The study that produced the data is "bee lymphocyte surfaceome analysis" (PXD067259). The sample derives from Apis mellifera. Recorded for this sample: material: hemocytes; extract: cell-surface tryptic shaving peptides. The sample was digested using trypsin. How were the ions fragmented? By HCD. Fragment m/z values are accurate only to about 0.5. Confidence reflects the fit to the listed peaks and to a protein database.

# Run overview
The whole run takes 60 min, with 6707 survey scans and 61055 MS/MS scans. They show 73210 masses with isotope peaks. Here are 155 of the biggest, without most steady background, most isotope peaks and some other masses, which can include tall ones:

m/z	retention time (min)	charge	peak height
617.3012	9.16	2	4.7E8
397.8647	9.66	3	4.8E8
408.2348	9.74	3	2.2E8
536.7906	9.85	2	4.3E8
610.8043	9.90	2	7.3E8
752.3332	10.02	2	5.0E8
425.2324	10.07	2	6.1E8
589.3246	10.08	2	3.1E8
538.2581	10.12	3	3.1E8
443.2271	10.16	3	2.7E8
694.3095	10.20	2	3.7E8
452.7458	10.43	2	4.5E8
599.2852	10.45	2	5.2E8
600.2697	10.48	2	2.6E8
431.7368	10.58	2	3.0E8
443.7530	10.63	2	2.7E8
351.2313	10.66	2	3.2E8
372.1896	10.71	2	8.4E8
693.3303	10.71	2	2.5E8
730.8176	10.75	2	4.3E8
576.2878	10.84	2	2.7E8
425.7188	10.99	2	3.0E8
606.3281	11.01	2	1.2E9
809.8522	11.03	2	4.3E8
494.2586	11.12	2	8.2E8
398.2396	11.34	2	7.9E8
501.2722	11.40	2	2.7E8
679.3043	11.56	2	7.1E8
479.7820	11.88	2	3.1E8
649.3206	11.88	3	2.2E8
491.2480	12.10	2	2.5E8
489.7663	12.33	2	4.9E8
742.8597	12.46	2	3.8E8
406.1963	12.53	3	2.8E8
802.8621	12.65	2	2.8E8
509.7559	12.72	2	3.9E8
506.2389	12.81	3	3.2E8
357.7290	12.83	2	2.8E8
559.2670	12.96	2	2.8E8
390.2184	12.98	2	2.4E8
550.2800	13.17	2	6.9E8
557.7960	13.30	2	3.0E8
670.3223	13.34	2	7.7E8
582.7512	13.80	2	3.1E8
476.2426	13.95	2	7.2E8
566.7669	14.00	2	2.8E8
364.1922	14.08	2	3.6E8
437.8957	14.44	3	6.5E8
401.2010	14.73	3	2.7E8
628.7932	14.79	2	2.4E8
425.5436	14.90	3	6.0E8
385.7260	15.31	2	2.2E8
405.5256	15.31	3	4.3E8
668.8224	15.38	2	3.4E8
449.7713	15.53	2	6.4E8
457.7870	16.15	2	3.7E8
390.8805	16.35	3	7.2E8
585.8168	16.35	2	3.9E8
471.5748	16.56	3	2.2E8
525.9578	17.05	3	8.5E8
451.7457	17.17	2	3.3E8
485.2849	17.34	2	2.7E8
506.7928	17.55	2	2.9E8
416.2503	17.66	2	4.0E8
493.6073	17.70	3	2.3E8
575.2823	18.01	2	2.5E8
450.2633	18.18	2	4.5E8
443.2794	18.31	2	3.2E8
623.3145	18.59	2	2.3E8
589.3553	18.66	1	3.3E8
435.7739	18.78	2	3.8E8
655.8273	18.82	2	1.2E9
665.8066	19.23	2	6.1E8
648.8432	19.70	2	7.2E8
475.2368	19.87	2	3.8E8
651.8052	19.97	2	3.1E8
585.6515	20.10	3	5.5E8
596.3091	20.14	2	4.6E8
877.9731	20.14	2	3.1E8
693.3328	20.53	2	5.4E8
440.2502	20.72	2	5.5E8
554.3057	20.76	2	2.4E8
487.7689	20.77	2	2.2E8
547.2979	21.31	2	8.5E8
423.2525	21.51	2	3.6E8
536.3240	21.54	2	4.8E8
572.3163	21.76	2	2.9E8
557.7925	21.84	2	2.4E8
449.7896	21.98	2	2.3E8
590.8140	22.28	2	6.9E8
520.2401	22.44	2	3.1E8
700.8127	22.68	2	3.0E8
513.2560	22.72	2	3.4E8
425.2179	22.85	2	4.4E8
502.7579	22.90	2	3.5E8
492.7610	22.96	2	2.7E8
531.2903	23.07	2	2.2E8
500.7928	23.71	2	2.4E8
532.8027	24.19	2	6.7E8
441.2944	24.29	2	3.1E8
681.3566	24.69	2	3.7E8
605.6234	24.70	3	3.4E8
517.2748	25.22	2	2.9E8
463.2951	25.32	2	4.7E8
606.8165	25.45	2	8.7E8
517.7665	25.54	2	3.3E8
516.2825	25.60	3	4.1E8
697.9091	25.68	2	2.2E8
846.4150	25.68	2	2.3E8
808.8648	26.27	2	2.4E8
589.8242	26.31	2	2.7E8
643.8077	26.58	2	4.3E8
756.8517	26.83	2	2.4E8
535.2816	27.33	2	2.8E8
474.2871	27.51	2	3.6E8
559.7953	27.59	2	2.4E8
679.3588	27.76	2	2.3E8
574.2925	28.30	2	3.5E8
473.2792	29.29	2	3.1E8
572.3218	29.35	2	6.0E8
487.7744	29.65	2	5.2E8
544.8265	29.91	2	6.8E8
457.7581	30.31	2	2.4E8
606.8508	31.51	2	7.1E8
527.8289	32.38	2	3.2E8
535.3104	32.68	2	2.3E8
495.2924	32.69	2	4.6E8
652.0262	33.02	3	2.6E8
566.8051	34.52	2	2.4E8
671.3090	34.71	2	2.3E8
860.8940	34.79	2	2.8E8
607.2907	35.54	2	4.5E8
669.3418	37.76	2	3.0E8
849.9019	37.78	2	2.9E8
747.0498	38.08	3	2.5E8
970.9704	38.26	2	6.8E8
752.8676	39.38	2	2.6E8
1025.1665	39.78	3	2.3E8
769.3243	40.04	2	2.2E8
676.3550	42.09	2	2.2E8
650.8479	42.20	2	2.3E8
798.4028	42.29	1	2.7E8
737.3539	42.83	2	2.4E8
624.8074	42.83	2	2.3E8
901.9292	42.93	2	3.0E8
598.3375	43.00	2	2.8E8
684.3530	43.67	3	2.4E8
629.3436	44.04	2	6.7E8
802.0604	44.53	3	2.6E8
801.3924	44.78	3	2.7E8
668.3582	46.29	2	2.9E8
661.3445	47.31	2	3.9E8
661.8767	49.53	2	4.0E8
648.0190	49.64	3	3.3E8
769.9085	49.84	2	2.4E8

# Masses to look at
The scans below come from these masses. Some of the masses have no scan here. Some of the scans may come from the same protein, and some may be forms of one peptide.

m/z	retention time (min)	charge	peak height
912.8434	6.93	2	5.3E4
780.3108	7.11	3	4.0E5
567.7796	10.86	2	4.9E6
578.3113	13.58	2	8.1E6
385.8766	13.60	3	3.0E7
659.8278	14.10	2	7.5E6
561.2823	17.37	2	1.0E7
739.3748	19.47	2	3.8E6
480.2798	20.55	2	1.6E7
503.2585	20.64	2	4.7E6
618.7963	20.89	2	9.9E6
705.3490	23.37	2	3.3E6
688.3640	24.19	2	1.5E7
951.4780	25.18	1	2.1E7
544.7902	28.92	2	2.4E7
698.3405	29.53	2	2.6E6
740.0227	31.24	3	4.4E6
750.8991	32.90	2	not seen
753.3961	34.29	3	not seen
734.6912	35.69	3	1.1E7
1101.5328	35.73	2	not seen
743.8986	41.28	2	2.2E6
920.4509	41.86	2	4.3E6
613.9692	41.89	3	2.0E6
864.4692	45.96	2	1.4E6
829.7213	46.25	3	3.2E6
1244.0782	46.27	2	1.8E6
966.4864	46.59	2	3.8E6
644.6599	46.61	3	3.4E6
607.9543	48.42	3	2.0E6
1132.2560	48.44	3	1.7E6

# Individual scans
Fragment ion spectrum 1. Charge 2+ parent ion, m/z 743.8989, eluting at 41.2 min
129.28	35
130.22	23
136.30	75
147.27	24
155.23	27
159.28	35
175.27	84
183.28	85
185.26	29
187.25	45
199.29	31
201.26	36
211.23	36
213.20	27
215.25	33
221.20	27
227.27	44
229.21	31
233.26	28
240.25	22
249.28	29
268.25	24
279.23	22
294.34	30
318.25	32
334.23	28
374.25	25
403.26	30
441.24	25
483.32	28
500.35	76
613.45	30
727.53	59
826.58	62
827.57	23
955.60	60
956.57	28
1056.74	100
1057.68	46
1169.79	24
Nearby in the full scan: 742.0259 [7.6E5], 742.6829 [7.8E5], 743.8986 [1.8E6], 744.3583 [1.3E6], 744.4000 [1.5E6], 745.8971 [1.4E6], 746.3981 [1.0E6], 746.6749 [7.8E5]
Labelled peaks: 175.27 = y1 | 221.20 = b2 | 318.25 = b3 | 403.26 = y3 | 483.32 = y4-NH3 | 500.35 = y4 | 613.45 = y5 | 727.53 = y6 | 826.58 = y7 | 827.57 = y7 13C | 955.60 = y8 | 956.57 = y8 13C | 1056.74 = y9 | 1057.68 = y9 13C | 1169.79 = y10
ID: YGPLTEVNLPIDR, 99%
From: Probable RNA-binding protein 19 isoform X1 (LOC552231, A0A7M7H474)

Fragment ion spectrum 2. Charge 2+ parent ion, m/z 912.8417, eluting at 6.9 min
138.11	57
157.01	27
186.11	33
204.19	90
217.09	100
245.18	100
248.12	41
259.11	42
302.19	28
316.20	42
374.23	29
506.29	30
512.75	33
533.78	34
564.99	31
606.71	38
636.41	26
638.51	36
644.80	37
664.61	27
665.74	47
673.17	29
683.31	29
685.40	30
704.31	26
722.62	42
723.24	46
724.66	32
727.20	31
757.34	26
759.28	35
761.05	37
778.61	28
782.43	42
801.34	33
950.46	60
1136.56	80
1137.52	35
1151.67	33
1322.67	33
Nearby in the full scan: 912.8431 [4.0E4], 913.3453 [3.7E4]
Labelled peaks: 217.09 = a2 | 245.18 = b2 | 248.12 = y2 | 374.23 = b3 | 506.29 = y4 | 950.46 = y8 | 1136.56 = y10 | 1137.52 = y10 13C | 1322.67 = y12
ID: DEEEGEGEGEEEEETK, 90%
From: Probable RNA-binding protein 19 isoform X1 (LOC552231, A0A7M7H474)

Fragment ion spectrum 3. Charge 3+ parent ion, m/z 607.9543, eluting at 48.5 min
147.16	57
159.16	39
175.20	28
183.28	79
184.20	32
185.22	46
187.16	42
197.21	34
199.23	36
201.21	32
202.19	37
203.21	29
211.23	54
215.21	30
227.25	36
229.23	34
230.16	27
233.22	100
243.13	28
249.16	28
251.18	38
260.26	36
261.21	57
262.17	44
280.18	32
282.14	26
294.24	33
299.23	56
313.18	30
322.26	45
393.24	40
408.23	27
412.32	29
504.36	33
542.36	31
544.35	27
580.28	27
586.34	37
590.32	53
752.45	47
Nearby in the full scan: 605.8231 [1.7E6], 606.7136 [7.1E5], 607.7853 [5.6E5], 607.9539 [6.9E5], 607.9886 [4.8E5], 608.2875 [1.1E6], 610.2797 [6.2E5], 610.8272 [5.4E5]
Labelled peaks: 147.16 = y1 | 202.19 = a2 | 243.13 = y2-H2O | 261.21 = y2 | 299.23 = a3 | 412.32 = a4 | 586.34 = y5
ID: NDPLFMEFLESHTNK, 90%
From: Probable RNA-binding protein 19 isoform X1 (LOC552231, A0A7M7H474)

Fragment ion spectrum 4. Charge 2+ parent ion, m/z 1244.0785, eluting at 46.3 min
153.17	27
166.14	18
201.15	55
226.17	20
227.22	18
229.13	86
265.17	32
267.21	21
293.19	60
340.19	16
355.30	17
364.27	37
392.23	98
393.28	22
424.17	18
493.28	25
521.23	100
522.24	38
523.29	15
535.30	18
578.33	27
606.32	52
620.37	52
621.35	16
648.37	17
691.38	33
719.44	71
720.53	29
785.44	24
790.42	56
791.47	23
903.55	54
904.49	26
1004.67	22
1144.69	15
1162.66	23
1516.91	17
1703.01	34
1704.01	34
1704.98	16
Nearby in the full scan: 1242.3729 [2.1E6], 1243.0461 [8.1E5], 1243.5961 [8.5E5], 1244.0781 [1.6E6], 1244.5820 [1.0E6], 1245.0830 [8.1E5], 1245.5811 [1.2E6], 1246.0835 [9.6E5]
Labelled peaks: 166.14 = y1 | 265.17 = y2 or b3-H2O | 578.33 = a6 | 606.32 = b6 | 691.38 = a7 | 719.44 = b7 | 720.53 = b7 13C | 785.44 = y6 | 790.42 = b8 | 791.47 = b8 13C | 903.55 = b9 | 904.49 = b9 13C | 1004.67 = b10 | 1144.69 = b12-H2O | 1162.66 = b12 | 1516.91 = b15 | 1703.01 = b17 | 1704.01 = b17 13C
ID: APNDAHIALTTGPQEGEPMYEVF, 90%
From: Uncharacterized protein LOC412543 isoform X1 (412543, A0A7M7R7L3)

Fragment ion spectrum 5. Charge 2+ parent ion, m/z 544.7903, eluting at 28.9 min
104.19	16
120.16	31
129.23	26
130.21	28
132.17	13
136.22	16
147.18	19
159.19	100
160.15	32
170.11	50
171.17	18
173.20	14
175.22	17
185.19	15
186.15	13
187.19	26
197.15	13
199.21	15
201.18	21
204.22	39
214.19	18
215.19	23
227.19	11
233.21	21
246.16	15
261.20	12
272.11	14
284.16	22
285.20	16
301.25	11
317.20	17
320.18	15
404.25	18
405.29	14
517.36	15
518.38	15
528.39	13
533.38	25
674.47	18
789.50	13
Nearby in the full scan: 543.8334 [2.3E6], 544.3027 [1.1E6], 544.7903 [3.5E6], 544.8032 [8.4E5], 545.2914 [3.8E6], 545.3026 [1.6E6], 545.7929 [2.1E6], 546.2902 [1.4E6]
Labelled peaks: 130.21 = y1-NH3 | 147.18 = y1 | 187.19 = y2-NH3 | 204.22 = y2 | 284.16 = b2-NH3 | 301.25 = b2 | 317.20 = y3 | 404.25 = y4 | 517.36 = y5
ID: WNDGVLSIGK, 99%
From: Uncharacterized protein LOC412543 isoform X1 (412543, A0A7M7R7L3)

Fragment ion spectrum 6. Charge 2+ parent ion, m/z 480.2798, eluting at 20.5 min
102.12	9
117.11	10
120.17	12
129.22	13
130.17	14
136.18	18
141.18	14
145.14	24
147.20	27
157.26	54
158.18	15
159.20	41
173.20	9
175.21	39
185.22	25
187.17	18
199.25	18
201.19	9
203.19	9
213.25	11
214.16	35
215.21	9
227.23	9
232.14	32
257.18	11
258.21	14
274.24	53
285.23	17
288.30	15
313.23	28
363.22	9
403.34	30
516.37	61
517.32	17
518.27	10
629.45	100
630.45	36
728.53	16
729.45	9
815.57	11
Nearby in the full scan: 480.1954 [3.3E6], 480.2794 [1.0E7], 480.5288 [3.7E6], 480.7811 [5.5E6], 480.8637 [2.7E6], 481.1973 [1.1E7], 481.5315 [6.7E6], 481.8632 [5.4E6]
Labelled peaks: 117.11 = a2 | 145.14 = b2 | 157.26 = y1-H2O | 175.21 = y1 | 214.16 = b3-H2O | 232.14 = b3 | 257.18 = y2-NH3 | 274.24 = y2 | 313.23 = b4-H2O | 403.34 = y3 | 516.37 = y4 | 517.32 = y4 13C | 629.45 = y5 | 630.45 = y5 13C | 728.53 = y6 | 729.45 = y6 13C | 815.57 = y7
ID: SGSVLIEVR, 99%
From: Uncharacterized protein LOC412543 isoform X1 (412543, A0A7M7R7L3)

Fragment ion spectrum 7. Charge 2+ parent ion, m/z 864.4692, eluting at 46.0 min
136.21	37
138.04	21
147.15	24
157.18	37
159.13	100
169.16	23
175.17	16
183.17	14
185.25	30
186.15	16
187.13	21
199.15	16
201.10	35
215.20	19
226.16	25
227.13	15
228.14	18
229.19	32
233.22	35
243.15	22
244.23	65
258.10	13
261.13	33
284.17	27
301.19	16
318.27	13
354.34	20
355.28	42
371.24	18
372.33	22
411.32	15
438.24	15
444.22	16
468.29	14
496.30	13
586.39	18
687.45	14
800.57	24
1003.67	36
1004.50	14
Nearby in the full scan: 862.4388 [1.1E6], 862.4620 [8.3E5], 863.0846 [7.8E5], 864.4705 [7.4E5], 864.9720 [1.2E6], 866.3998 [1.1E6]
Labelled peaks: 147.15 = y1 | 157.18 = a2 | 159.13 = imm. W | 185.25 = b2 | 226.16 = y2-H2O | 244.23 = y2 | 354.34 = y3-H2O | 355.28 = y3-NH3 | 371.24 = b3 | 372.33 = y3 | 468.29 = b4-NH3 or y4-NH3 | 586.39 = y5 | 687.45 = y6 | 800.57 = y7
ID: AIWNNDTILTTIQPK, 99%
From: Probable RNA-binding protein 19 isoform X1 (LOC552231, A0A7M7H474)

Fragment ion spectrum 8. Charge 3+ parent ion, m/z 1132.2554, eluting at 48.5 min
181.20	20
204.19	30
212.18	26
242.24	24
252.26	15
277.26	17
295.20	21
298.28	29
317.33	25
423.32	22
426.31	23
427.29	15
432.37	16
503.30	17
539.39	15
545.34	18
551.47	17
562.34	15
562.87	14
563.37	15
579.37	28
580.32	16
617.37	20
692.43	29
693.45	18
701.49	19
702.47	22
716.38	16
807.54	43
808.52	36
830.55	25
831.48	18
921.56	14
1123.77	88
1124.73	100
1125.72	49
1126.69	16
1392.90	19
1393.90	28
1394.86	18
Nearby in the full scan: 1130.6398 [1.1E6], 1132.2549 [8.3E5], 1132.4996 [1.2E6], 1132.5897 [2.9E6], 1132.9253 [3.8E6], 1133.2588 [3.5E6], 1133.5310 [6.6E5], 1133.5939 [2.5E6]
Labelled peaks: 204.19 = y2 | 242.24 = b2 | 317.33 = y3 | 426.31 = b4-H2O | 432.37 = y4 | 539.39 = b5-H2O | 545.34 = y5 | 562.34 = y11++ | 692.43 = a6 | 701.49 = y7 | 702.47 = b6-H2O | 830.55 = y8 | 1123.77 = y11 | 1392.90 = y14
ID: LQTTLYPSPTAPNYQNVNPTAPPVEGVIDIGK, 90%
From: Uncharacterized protein LOC412543 isoform X1 (412543, A0A7M7R7L3)

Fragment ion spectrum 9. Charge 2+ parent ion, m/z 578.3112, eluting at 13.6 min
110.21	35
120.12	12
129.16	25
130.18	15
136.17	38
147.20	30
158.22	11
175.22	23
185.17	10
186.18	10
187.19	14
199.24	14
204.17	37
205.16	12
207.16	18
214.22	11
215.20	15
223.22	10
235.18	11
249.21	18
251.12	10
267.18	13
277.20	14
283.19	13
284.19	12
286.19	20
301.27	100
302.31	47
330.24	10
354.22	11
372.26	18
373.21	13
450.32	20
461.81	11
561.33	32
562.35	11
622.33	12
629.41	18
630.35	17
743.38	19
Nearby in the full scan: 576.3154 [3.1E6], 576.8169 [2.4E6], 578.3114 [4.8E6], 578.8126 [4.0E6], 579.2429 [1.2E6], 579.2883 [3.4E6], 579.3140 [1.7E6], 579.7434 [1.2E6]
Labelled peaks: 110.21 = imm. H | 129.16 = y1-H2O | 136.17 = imm. Y | 147.20 = y1 | 187.19 = y2-NH3 | 204.17 = y2 | 207.16 = a2 | 235.18 = b2 | 283.19 = y3-H2O | 301.27 = y3 | 354.22 = b3-H2O | 372.26 = b3 | 629.41 = b6
ID: AYHEGALLPGK, 99%
From: Uncharacterized protein LOC412543 isoform X1 (412543, A0A7M7R7L3)

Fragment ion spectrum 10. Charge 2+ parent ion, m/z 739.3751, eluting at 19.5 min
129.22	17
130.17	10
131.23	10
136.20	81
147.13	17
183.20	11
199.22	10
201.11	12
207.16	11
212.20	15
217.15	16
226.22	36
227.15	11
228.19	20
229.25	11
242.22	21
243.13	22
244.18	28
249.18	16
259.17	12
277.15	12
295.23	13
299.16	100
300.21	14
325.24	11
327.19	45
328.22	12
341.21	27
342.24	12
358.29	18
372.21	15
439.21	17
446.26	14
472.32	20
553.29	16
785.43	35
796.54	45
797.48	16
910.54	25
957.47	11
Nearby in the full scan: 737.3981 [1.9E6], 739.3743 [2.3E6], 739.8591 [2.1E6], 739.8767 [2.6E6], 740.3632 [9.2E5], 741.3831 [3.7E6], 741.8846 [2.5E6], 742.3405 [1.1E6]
Labelled peaks: 129.22 = y1-H2O | 147.13 = y1 | 226.22 = y2-H2O | 244.18 = y2 | 299.16 = a2 | 327.19 = b2 | 341.21 = y3-NH3 | 358.29 = y3 | 472.32 = y4 | 796.54 = y7 | 797.48 = y7 13C | 910.54 = y8
ID: YYIQNPNINNPK, 99%
From: NADH dehydrogenase [ubiquinone] iron-sulfur protein 4, mitochondrial (727599, A0A7M7G3F2)

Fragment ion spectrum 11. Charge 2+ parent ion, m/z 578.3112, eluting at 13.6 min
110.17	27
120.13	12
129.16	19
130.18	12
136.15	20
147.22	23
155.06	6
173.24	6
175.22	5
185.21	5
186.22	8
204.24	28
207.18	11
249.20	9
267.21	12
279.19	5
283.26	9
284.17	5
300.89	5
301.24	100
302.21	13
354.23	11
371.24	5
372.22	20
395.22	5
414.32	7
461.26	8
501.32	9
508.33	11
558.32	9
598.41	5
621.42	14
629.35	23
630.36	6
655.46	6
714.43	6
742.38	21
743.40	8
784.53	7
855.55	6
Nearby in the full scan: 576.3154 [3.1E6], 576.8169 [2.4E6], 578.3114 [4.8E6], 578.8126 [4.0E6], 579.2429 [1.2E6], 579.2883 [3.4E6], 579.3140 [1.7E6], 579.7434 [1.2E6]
The same precursor as scan 9 and at about the same time. Recurring here: scan 9's b3, b6, y1, y2 and y3.
Labelled peaks: 110.17 = imm. H | 129.16 = y1-H2O | 136.15 = imm. Y | 147.22 = y1 | 186.22 = y2-H2O | 204.24 = y2 | 207.18 = a2 | 283.26 = y3-H2O | 301.24 = y3 | 354.23 = b3-H2O | 372.22 = b3 | 414.32 = y4 | 461.26 = y9++ | 501.32 = b4 | 558.32 = b5 | 598.41 = y6 | 629.35 = b6 | 630.36 = b6 13C | 655.46 = y7 | 714.43 = a7 | 742.38 = b7 | 743.40 = b7 13C | 784.53 = y8 | 855.55 = b8
ID: AYHEGALLPGK, 99%
From: Uncharacterized protein LOC412543 isoform X1 (412543, A0A7M7R7L3)

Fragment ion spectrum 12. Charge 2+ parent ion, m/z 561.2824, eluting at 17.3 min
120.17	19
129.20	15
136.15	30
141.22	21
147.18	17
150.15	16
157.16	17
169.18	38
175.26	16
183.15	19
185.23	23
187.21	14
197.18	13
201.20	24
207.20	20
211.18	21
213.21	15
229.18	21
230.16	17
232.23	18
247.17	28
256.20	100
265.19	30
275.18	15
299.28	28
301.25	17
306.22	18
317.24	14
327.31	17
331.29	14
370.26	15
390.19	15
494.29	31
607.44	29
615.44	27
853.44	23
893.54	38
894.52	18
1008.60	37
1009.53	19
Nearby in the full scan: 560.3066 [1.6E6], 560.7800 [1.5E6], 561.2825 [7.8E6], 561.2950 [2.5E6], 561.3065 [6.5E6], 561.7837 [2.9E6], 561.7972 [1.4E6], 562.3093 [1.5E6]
Labelled peaks: 136.15 = imm. Y | 157.16 = y1-H2O | 175.26 = y1 | 201.20 = a2 | 211.18 = b2-H2O | 229.18 = b2 | 232.23 = y2 | 331.29 = y3 | 494.29 = y4 | 607.44 = y5 | 893.54 = y8 | 894.52 = y8 13C | 1008.60 = y9 | 1009.53 = y9 13C
ID: IDGNDLYVGR, 99%
From: Uncharacterized protein LOC412543 isoform X1 (412543, A0A7M7R7L3)

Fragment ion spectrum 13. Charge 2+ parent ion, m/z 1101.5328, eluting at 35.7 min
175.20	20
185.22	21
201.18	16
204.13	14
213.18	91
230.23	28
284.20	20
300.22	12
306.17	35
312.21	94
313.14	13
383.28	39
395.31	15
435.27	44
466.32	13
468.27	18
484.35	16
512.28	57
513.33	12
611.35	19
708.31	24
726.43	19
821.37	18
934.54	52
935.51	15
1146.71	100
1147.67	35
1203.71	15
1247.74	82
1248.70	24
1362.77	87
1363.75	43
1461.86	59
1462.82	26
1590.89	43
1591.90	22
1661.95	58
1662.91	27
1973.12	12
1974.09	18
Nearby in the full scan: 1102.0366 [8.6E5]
Labelled peaks: 175.20 = y1 | 213.18 = b2-NH3 | 230.23 = b2 | 306.17 = y2 | 435.27 = y3 | 708.31 = y6 | 821.37 = y7 | 934.54 = y8 | 935.51 = y8 13C | 1146.71 = y10 | 1147.67 = y10 13C | 1247.74 = y11 | 1248.70 = y11 13C | 1362.77 = y12 | 1363.75 = y12 13C | 1461.86 = y13 | 1462.82 = y13 13C | 1590.89 = y14 | 1591.90 = y14 13C | 1661.95 = y15 | 1662.91 = y15 13C | 1973.12 = y18 | 1974.09 = y18 13C
ID: TKPDVAEVDTPDILSADEMR, 99%
From: Uncharacterized protein LOC412543 isoform X1 (412543, A0A7M7R7L3)

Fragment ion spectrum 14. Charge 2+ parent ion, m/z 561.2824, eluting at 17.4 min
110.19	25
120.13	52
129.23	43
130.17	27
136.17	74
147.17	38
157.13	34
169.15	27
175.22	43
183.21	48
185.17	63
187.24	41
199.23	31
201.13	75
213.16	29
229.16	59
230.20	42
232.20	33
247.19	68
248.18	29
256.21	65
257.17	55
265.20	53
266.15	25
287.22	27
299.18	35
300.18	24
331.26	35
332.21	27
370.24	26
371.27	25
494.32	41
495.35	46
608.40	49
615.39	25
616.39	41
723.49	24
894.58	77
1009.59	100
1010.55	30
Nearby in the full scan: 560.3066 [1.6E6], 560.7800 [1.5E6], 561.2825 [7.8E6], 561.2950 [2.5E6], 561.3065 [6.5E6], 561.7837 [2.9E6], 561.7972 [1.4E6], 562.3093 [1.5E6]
The same precursor as scan 12 and at about the same time. The peaks in common include that scan's b2, y1, y2, y3 and y4.
Labelled peaks: 136.17 = imm. Y | 157.13 = y1-H2O | 175.22 = y1 | 201.13 = a2 | 229.16 = b2 | 232.20 = y2 | 331.26 = y3 | 494.32 = y4
ID: IDGNDLYVGR, 99%
From: Uncharacterized protein LOC412543 isoform X1 (412543, A0A7M7R7L3)

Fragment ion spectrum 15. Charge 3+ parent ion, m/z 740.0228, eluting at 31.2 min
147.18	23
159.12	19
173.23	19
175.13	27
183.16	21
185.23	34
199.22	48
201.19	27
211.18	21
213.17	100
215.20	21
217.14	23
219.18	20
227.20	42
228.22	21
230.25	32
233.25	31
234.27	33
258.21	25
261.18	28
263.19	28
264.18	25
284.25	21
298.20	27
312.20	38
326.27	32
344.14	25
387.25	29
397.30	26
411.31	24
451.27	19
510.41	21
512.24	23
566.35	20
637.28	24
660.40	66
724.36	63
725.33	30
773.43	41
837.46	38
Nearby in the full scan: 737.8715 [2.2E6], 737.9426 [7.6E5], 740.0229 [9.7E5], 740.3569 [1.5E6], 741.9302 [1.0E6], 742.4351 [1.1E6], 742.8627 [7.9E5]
Compared with scan 13, this peptide measures about 16.00 Da heavier. Recurring here: that scan's b2 and y1. Moved by the same mass: scan 13's y3 to 451.27, y6 to 724.36, y7 to 837.46.
Labelled peaks: 175.13 = y1 | 213.17 = b2-NH3 | 230.25 = b2 | 451.27 = y3 | 566.35 = y4 | 637.28 = y5 | 724.36 = y6 | 725.33 = y6 13C | 837.46 = y7
ID: TKPDVAEVDTPDILSADEM(ox)R, 90%
From: Uncharacterized protein LOC412543 isoform X1 (412543, A0A7M7R7L3)

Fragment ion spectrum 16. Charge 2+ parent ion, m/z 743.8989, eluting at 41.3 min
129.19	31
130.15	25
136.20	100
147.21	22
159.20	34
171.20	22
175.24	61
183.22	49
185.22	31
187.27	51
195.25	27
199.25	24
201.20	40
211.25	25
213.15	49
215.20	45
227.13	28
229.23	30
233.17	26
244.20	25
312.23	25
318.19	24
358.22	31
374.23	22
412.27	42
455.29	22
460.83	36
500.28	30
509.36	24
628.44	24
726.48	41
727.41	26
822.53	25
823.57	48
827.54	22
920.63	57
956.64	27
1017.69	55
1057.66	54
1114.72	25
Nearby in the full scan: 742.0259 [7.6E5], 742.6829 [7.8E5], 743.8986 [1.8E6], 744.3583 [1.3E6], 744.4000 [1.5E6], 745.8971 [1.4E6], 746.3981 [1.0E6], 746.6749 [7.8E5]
The same precursor as scan 1 and at about the same time. Recurring here: that scan's b3, y1 and y4.
Labelled peaks: 175.24 = y1 | 318.19 = b3 | 500.28 = y4
ID: YGPLTEVNLPIDR, 60%; alternatively AVAMGANLLLEAADK, 5%
From: Probable RNA-binding protein 19 isoform X1 (LOC552231, A0A7M7H474), if the peptide is right

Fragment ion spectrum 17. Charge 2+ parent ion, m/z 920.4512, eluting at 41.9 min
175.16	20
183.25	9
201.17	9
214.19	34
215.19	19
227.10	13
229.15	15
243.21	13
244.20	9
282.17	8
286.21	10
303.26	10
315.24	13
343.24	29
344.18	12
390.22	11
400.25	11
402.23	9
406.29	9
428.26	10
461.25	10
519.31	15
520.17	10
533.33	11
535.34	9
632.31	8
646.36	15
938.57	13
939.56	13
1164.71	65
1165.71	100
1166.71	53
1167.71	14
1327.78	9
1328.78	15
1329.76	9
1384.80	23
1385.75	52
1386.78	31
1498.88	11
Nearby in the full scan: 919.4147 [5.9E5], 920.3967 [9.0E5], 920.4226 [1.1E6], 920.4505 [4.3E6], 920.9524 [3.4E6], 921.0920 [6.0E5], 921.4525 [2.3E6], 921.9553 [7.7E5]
Labelled peaks: 175.16 = y1 | 214.19 = b3 | 286.21 = y2-NH3 | 303.26 = y2 | 315.24 = a4 | 343.24 = b4 | 402.23 = y3 | 428.26 = a5 | 533.33 = y4 | 646.36 = y5 | 938.57 = y7 | 1164.71 = y9 | 1327.78 = y10 | 1384.80 = y11
ID: GGVEIGYPEYEIMVQR, 99%
From: Uncharacterized protein LOC412543 isoform X1 (412543, A0A7M7R7L3)

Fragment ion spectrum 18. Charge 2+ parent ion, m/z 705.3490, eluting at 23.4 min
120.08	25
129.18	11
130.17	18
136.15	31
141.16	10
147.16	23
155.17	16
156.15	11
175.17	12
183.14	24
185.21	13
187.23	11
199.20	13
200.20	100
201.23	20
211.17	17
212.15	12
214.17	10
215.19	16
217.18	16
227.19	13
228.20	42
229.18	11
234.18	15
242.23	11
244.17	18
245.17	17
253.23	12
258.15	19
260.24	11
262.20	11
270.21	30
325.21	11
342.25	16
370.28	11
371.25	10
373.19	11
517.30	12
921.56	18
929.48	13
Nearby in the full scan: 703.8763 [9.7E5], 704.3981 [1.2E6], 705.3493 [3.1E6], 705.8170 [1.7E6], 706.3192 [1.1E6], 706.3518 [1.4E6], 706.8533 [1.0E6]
Labelled peaks: 120.08 = imm. F | 129.18 = y1-H2O | 130.17 = y1-NH3 | 147.16 = y1 | 200.20 = a2 | 211.17 = b2-NH3 | 228.20 = b2 | 242.23 = y2-H2O | 260.24 = y2 | 325.21 = b3-NH3 | 342.25 = b3 | 370.28 = y3-H2O | 517.30 = y4 | 921.56 = y8
ID: NINFSTTDEQLK, 99%
From: Probable RNA-binding protein 19 isoform X1 (LOC552231, A0A7M7H474)

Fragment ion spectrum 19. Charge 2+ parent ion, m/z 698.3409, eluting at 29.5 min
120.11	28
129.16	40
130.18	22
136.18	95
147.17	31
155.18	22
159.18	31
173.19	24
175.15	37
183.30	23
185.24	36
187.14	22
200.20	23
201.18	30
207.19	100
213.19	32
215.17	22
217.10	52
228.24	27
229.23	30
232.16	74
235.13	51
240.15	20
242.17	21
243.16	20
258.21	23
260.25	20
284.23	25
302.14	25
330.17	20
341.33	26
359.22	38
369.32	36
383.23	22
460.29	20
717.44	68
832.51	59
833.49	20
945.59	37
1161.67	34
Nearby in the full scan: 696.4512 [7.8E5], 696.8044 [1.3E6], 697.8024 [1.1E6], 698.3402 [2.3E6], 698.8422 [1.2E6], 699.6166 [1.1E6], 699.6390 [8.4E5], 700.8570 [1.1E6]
Labelled peaks: 136.18 = imm. Y | 175.15 = y1 | 207.19 = a2 | 215.17 = y2-NH3 | 217.10 = b2-H2O | 232.16 = y2 | 235.13 = b2 | 330.17 = y3-NH3 | 359.22 = y7++ | 460.29 = y4 | 717.44 = y7 | 832.51 = y8 | 833.49 = y8 13C | 945.59 = y9 | 1161.67 = y11
ID: AYSELDGSILDGR, 99%
From: Probable RNA-binding protein 19 isoform X1 (LOC552231, A0A7M7H474)

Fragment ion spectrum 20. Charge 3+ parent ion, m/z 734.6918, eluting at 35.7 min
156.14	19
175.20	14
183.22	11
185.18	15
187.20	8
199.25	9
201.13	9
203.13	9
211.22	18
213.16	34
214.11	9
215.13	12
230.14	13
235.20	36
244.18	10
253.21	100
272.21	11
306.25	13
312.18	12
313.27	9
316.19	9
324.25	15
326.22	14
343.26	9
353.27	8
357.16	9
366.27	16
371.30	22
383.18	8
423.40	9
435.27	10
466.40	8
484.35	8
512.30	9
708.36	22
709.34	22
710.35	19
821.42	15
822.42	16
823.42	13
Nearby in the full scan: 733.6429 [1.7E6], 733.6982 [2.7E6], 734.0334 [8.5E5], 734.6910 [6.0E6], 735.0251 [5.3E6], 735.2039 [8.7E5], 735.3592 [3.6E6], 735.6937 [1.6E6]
Same neutral mass as scan 13, at another charge and at about the same time. Shared peaks include that scan's b2, y1, y2, y3, y6 and y7.
Labelled peaks: 175.20 = y1 | 213.16 = b2-NH3 | 230.14 = b2 | 306.25 = y2 | 371.30 = b7++ | 435.27 = y3 | 708.36 = y6 | 821.42 = y7 | 822.42 = b8-H2O or y15-H2O++
ID: TKPDVAEVDTPDILSADEMR, 90%
From: Uncharacterized protein LOC412543 isoform X1 (412543, A0A7M7R7L3)

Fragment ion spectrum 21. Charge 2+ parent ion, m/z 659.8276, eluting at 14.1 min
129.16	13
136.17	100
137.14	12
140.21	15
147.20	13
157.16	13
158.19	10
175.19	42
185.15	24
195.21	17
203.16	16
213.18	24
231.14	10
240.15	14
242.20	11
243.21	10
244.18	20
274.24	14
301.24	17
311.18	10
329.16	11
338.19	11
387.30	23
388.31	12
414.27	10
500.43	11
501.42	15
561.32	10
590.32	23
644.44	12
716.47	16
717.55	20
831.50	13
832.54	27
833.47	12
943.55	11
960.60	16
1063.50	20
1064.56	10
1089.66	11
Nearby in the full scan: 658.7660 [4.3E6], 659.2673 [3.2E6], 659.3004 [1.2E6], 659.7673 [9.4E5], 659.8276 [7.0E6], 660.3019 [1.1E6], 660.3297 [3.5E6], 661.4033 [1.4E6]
Labelled peaks: 157.16 = y1-H2O | 175.19 = y1 | 203.16 = a2 | 213.18 = b2-H2O | 231.14 = b2 | 274.24 = y2 | 387.30 = y3 | 500.43 = y4 | 716.47 = y6 | 831.50 = y7
ID: ETEQDSEIIVR, 98%
From: NADH dehydrogenase [ubiquinone] iron-sulfur protein 4, mitochondrial (727599, A0A7M7G3F2)

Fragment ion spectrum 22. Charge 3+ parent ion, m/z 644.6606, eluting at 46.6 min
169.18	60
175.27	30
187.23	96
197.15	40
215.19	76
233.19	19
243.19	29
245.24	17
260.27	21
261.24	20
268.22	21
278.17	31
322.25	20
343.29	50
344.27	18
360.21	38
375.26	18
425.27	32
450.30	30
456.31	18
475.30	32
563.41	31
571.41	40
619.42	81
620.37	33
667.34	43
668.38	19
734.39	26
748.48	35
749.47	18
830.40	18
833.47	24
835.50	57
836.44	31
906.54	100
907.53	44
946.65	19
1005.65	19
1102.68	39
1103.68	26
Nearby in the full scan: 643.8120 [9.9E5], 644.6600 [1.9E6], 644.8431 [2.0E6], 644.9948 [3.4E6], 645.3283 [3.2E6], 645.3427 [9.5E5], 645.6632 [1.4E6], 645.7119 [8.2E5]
Labelled peaks: 175.27 = y1 | 215.19 = a2 | 243.19 = b2 | 322.25 = y2 | 450.30 = y3 | 563.41 = y4 | 667.34 = b5 | 668.38 = b5 13C | 748.48 = y6 | 749.47 = y6 13C | 830.40 = b6 | 835.50 = y7 | 836.44 = y7 13C | 906.54 = y8 | 907.53 = y8 13C | 1005.65 = y9 | 1102.68 = y10 | 1103.68 = y10 13C
ID: LEYNFYPVASGQLQFR, 99%
From: Uncharacterized protein LOC412543 isoform X1 (412543, A0A7M7R7L3)

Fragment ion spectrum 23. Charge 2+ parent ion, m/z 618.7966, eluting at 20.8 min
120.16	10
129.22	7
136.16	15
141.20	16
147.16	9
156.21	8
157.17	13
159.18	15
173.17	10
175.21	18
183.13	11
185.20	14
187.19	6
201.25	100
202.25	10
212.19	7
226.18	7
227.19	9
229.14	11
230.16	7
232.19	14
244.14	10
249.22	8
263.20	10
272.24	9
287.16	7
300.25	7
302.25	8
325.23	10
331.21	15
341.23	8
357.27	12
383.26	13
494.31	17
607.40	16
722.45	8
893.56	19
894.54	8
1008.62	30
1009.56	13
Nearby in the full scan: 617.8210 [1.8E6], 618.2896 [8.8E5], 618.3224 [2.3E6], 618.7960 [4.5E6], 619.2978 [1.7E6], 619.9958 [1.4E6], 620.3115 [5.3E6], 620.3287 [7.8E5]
Against scan 12, this peptide measures about 115.03 Da heavier. The peaks in common include scan 12's y1, y2, y3, y4, y5, y8 and y9.
Labelled peaks: 136.16 = imm. Y | 157.17 = y1-H2O | 175.21 = y1 | 201.25 = a2 | 212.19 = b2-NH3 | 229.14 = b2 | 232.19 = y2 | 331.21 = y3 | 383.26 = b4-H2O | 494.31 = y4 | 607.40 = y5 | 722.45 = y6 | 893.56 = y8 | 894.54 = y8 13C | 1008.62 = y9 | 1009.56 = y9 13C
ID: DIDGNDLYVGR, 99%
From: Uncharacterized protein LOC412543 isoform X1 (412543, A0A7M7R7L3)

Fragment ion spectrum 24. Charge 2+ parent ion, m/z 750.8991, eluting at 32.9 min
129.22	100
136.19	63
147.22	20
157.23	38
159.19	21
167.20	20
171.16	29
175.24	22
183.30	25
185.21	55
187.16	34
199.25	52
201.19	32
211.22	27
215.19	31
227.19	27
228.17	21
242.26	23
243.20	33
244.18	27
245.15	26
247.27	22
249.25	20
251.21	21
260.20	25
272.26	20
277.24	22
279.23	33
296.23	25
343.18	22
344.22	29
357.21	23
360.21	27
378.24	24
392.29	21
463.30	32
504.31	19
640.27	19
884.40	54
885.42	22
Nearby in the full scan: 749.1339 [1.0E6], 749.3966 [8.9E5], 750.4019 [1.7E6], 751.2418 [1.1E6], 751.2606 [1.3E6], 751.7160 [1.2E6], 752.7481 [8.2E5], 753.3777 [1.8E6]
Labelled peaks: none
ID: unassigned

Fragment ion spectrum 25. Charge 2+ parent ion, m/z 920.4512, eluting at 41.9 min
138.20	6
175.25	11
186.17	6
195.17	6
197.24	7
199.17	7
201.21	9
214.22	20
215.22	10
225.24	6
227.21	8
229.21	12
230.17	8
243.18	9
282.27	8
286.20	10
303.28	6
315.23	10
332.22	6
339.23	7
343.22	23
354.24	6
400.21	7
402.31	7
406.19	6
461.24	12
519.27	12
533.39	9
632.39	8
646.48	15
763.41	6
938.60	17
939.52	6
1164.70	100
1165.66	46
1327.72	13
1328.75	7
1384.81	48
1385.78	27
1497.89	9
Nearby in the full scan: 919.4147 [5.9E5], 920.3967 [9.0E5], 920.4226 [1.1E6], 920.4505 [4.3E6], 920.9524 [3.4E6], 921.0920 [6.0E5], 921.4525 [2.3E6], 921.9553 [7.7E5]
The same precursor as scan 17 and at about the same time. Shared peaks include that scan's y2, y3, y4, y5, y7, y9, y10 and y11.
Labelled peaks: 175.25 = y1 | 186.17 = a3 | 197.24 = b3-NH3 | 214.22 = b3 | 286.20 = y2-NH3 | 303.28 = y2 | 315.23 = a4 | 343.22 = b4 | 402.31 = y3 | 533.39 = y4 | 646.48 = y5 | 938.60 = y7 | 939.52 = y7 13C | 1164.70 = y9 | 1165.66 = y9 13C | 1327.72 = y10 | 1328.75 = y10 13C | 1384.81 = y11 | 1385.78 = y11 13C | 1497.89 = y12
ID: GGVEIGYPEYEIMVQR, 99%
From: Uncharacterized protein LOC412543 isoform X1 (412543, A0A7M7R7L3)

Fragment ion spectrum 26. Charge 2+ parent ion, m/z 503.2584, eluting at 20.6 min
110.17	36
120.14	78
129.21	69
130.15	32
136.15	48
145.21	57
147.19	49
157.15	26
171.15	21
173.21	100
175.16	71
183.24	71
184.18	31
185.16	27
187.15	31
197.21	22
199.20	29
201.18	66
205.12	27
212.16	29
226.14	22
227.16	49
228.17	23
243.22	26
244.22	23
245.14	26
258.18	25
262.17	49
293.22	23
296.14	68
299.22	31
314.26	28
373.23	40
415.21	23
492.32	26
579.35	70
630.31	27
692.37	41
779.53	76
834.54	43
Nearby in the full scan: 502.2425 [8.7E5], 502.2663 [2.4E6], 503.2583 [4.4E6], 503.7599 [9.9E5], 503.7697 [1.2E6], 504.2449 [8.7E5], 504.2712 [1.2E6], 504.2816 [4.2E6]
Labelled peaks: 129.21 = y1-H2O | 147.19 = y1 | 199.20 = a2 | 227.16 = b2 | 245.14 = y2-NH3 | 262.17 = y2 | 296.14 = b3-H2O | 314.26 = b3 | 492.32 = y4 | 579.35 = y5 | 692.37 = y6 | 779.53 = y7
ID: (ac)-AISLSTEDK, 99%
From: Uncharacterized protein LOC412543 isoform X1 (412543, A0A7M7R7L3)

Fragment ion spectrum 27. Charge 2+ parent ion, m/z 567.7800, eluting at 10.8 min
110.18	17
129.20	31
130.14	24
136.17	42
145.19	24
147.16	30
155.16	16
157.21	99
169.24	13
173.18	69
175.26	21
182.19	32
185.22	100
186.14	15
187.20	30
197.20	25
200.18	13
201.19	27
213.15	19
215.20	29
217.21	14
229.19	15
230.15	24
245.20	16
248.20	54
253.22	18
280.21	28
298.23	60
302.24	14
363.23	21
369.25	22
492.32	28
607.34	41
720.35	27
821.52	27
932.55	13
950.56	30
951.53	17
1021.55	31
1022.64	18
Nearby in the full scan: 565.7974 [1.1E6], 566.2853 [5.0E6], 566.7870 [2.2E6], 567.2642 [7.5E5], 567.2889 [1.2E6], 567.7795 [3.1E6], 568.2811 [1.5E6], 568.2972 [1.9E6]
Labelled peaks: 129.20 = y1-H2O | 147.16 = y1 | 157.21 = a2 | 185.22 = b2 | 230.15 = y2-H2O | 248.20 = y2 | 363.23 = y3 | 492.32 = y4 | 607.34 = y5 | 720.35 = y6 | 821.52 = y7 | 932.55 = y8-H2O | 950.56 = y8 | 951.53 = y8 13C | 1021.55 = y9 | 1022.64 = y9 13C
ID: IAETLDEDTK, 99%
From: Heme oxygenase (AmHO, A0A7M6UMF6)

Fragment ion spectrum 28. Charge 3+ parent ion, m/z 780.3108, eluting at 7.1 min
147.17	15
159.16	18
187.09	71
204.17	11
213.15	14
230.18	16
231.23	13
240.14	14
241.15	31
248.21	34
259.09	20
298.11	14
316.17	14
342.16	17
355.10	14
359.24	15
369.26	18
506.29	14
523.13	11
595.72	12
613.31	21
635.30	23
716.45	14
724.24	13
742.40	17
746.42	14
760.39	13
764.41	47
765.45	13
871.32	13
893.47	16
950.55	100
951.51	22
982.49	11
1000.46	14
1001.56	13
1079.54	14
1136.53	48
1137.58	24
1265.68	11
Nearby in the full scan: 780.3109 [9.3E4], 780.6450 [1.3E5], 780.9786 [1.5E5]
Relative to scan 2, this peptide measures about 514.24 Da heavier. Shared peaks include scan 2's y2, y4, y8 and y10.
Labelled peaks: 147.17 = y1 | 230.18 = a2 or y2-H2O | 240.14 = b2-H2O | 241.15 = b2-NH3 | 248.21 = y2 | 359.24 = a3 or y3-H2O | 369.26 = b3-H2O | 506.29 = y4 | 613.31 = b5-NH3 | 635.30 = y5 | 724.24 = b13++ | 742.40 = b6-NH3 | 746.42 = y6-H2O | 764.41 = y6 | 765.45 = y6 13C | 871.32 = b7-NH3 | 893.47 = y7 | 950.55 = y8 | 951.51 = y8 13C | 1000.46 = b8-NH3 | 1079.54 = y9 | 1136.53 = y10 | 1137.58 = y10 13C | 1265.68 = y11
ID: QEEKDEEEGEGEGEEEEETK, 99%
From: Probable RNA-binding protein 19 isoform X1 (LOC552231, A0A7M7H474)

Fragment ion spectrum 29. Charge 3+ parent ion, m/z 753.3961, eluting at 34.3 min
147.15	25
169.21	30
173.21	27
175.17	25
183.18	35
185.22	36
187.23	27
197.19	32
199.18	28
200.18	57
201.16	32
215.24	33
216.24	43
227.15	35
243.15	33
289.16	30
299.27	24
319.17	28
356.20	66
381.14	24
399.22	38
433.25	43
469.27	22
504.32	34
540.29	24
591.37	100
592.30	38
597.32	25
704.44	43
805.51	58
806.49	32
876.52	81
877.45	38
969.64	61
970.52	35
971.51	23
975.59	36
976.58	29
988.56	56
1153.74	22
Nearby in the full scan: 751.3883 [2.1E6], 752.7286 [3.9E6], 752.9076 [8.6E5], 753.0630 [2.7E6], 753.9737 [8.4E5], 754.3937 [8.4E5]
Labelled peaks: none
ID: not identified

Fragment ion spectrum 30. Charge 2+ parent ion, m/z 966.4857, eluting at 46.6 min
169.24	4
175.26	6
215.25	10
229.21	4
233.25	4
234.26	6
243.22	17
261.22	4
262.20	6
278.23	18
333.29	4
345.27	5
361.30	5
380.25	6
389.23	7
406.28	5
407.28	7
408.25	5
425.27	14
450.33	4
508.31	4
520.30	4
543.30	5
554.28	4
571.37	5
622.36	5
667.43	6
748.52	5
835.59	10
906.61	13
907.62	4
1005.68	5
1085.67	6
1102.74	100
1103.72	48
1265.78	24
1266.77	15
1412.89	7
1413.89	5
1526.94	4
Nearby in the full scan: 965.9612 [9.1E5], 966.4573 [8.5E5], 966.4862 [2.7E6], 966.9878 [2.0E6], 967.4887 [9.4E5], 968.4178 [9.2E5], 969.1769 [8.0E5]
Same neutral mass as scan 22, at another charge and at about the same time. Recurring here: that scan's b5, y1, y3, y6, y7, y8, y9 and y10.
Labelled peaks: 175.26 = y1 | 215.25 = a2 | 243.22 = b2 | 406.28 = b3 | 450.33 = y3 | 520.30 = b4 | 667.43 = b5 | 748.52 = y6 | 835.59 = y7 | 906.61 = y8 | 907.62 = y8 13C | 1005.68 = y9 | 1085.67 = y10-NH3 | 1102.74 = y10 | 1103.72 = y10 13C | 1265.78 = y11 | 1266.77 = y11 13C | 1412.89 = y12 | 1413.89 = y12 13C | 1526.94 = y13
ID: LEYNFYPVASGQLQFR, 99%
From: Uncharacterized protein LOC412543 isoform X1 (412543, A0A7M7R7L3)

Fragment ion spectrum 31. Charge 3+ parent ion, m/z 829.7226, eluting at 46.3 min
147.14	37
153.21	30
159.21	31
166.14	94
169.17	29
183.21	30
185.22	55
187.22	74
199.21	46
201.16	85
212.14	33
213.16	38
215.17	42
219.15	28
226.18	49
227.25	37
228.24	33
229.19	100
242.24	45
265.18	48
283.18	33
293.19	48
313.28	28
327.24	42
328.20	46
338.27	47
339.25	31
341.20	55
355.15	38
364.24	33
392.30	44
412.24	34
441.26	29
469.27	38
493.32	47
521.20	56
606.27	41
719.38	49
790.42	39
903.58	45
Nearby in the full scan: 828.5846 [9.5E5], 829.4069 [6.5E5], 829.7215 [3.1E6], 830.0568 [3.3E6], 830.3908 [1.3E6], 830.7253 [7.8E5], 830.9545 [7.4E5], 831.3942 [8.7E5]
Same neutral mass as scan 4, in a different charge state and at about the same time. Recurring here: that scan's b6, b7, b8, b9 and y1.
Labelled peaks: 166.14 = y1 | 169.17 = b2 | 265.18 = y2 | 283.18 = b3 | 441.26 = a5 | 469.27 = b5 | 606.27 = b6 | 719.38 = b7 | 790.42 = b8 | 903.58 = b9
ID: APNDAHIALTTGPQEGEPMYEVF, 90%
From: Uncharacterized protein LOC412543 isoform X1 (412543, A0A7M7R7L3)

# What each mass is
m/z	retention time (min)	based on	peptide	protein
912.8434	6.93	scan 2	DEEEGEGEGEEEEETK	Probable RNA-binding protein 19 isoform X1 (A0A7M7H474)
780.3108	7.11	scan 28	QEEKDEEEGEGEGEEEEETK	Probable RNA-binding protein 19 isoform X1 (A0A7M7H474)
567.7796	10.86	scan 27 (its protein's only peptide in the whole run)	IAETLDEDTK	AmHO (rests on one peptide)
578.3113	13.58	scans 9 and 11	AYHEGALLPGK	Uncharacterized protein LOC412543 isoform X1 (A0A7M7R7L3)
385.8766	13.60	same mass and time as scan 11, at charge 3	AYHEGALLPGK	Uncharacterized protein LOC412543 isoform X1 (A0A7M7R7L3)
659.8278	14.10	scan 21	ETEQDSEIIVR	NADH dehydrogenase [ubiquinone] iron-sulfur protein 4, mitochondrial (A0A7M7G3F2)
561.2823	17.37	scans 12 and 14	IDGNDLYVGR	Uncharacterized protein LOC412543 isoform X1 (A0A7M7R7L3)
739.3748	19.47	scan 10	YYIQNPNINNPK	NADH dehydrogenase [ubiquinone] iron-sulfur protein 4, mitochondrial (A0A7M7G3F2)
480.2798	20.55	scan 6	SGSVLIEVR	Uncharacterized protein LOC412543 isoform X1 (A0A7M7R7L3)
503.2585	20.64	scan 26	(ac)-AISLSTEDK	Uncharacterized protein LOC412543 isoform X1 (A0A7M7R7L3)
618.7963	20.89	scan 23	DIDGNDLYVGR	Uncharacterized protein LOC412543 isoform X1 (A0A7M7R7L3)
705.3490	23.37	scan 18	NINFSTTDEQLK	Probable RNA-binding protein 19 isoform X1 (A0A7M7H474)
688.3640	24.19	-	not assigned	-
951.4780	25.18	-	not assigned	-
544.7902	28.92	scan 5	WNDGVLSIGK	Uncharacterized protein LOC412543 isoform X1 (A0A7M7R7L3)
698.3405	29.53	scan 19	AYSELDGSILDGR	Probable RNA-binding protein 19 isoform X1 (A0A7M7H474)
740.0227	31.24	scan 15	TKPDVAEVDTPDILSADEM(ox)R	Uncharacterized protein LOC412543 isoform X1 (A0A7M7R7L3)
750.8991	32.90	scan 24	not assigned	-
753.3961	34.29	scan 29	not assigned	-
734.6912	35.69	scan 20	TKPDVAEVDTPDILSADEMR	Uncharacterized protein LOC412543 isoform X1 (A0A7M7R7L3)
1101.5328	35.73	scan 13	TKPDVAEVDTPDILSADEMR	Uncharacterized protein LOC412543 isoform X1 (A0A7M7R7L3)
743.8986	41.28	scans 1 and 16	YGPLTEVNLPIDR	Probable RNA-binding protein 19 isoform X1 (A0A7M7H474)
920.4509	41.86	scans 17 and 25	GGVEIGYPEYEIMVQR	Uncharacterized protein LOC412543 isoform X1 (A0A7M7R7L3)
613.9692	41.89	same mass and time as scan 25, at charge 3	GGVEIGYPEYEIMVQR	Uncharacterized protein LOC412543 isoform X1 (A0A7M7R7L3)
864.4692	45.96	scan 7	AIWNNDTILTTIQPK	Probable RNA-binding protein 19 isoform X1 (A0A7M7H474)
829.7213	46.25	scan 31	APNDAHIALTTGPQEGEPMYEVF	Uncharacterized protein LOC412543 isoform X1 (A0A7M7R7L3)
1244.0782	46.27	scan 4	APNDAHIALTTGPQEGEPMYEVF	Uncharacterized protein LOC412543 isoform X1 (A0A7M7R7L3)
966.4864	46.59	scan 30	LEYNFYPVASGQLQFR	Uncharacterized protein LOC412543 isoform X1 (A0A7M7R7L3)
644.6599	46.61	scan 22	LEYNFYPVASGQLQFR	Uncharacterized protein LOC412543 isoform X1 (A0A7M7R7L3)
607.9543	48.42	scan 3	NDPLFMEFLESHTNK	Probable RNA-binding protein 19 isoform X1 (A0A7M7H474)
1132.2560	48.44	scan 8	LQTTLYPSPTAPNYQNVNPTAPPVEGVIDIGK	Uncharacterized protein LOC412543 isoform X1 (A0A7M7R7L3)

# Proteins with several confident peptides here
- Scans 1, 2, 3, 7, 18, 19 and 28: 7 peptides of Probable RNA-binding protein 19 isoform X1 (LOC552231, A0A7M7H474). These scans cover residues 148-177, 196-215, 389-401, 423-435 and 682-693 of its 899 residues. Scan 16 may belong here too.
- Scans 4, 5, 6, 8, 9, 11, 12, 13, 14, 15, 17, 20, 22, 23, 25, 26, 30 and 31: 11 peptides of Uncharacterized protein LOC412543 isoform X1 (412543, A0A7M7R7L3). These scans cover residues 2-26, 29-51, 67-86, 92-101, 157-165, 274-305, 326-347 and 431-446 of its 447 residues.
- Scans 10 and 21: 2 peptides of NADH dehydrogenase [ubiquinone] iron-sulfur protein 4, mitochondrial (727599, A0A7M7G3F2). These scans cover residues 31-41 and 156-167 of its 186 residues.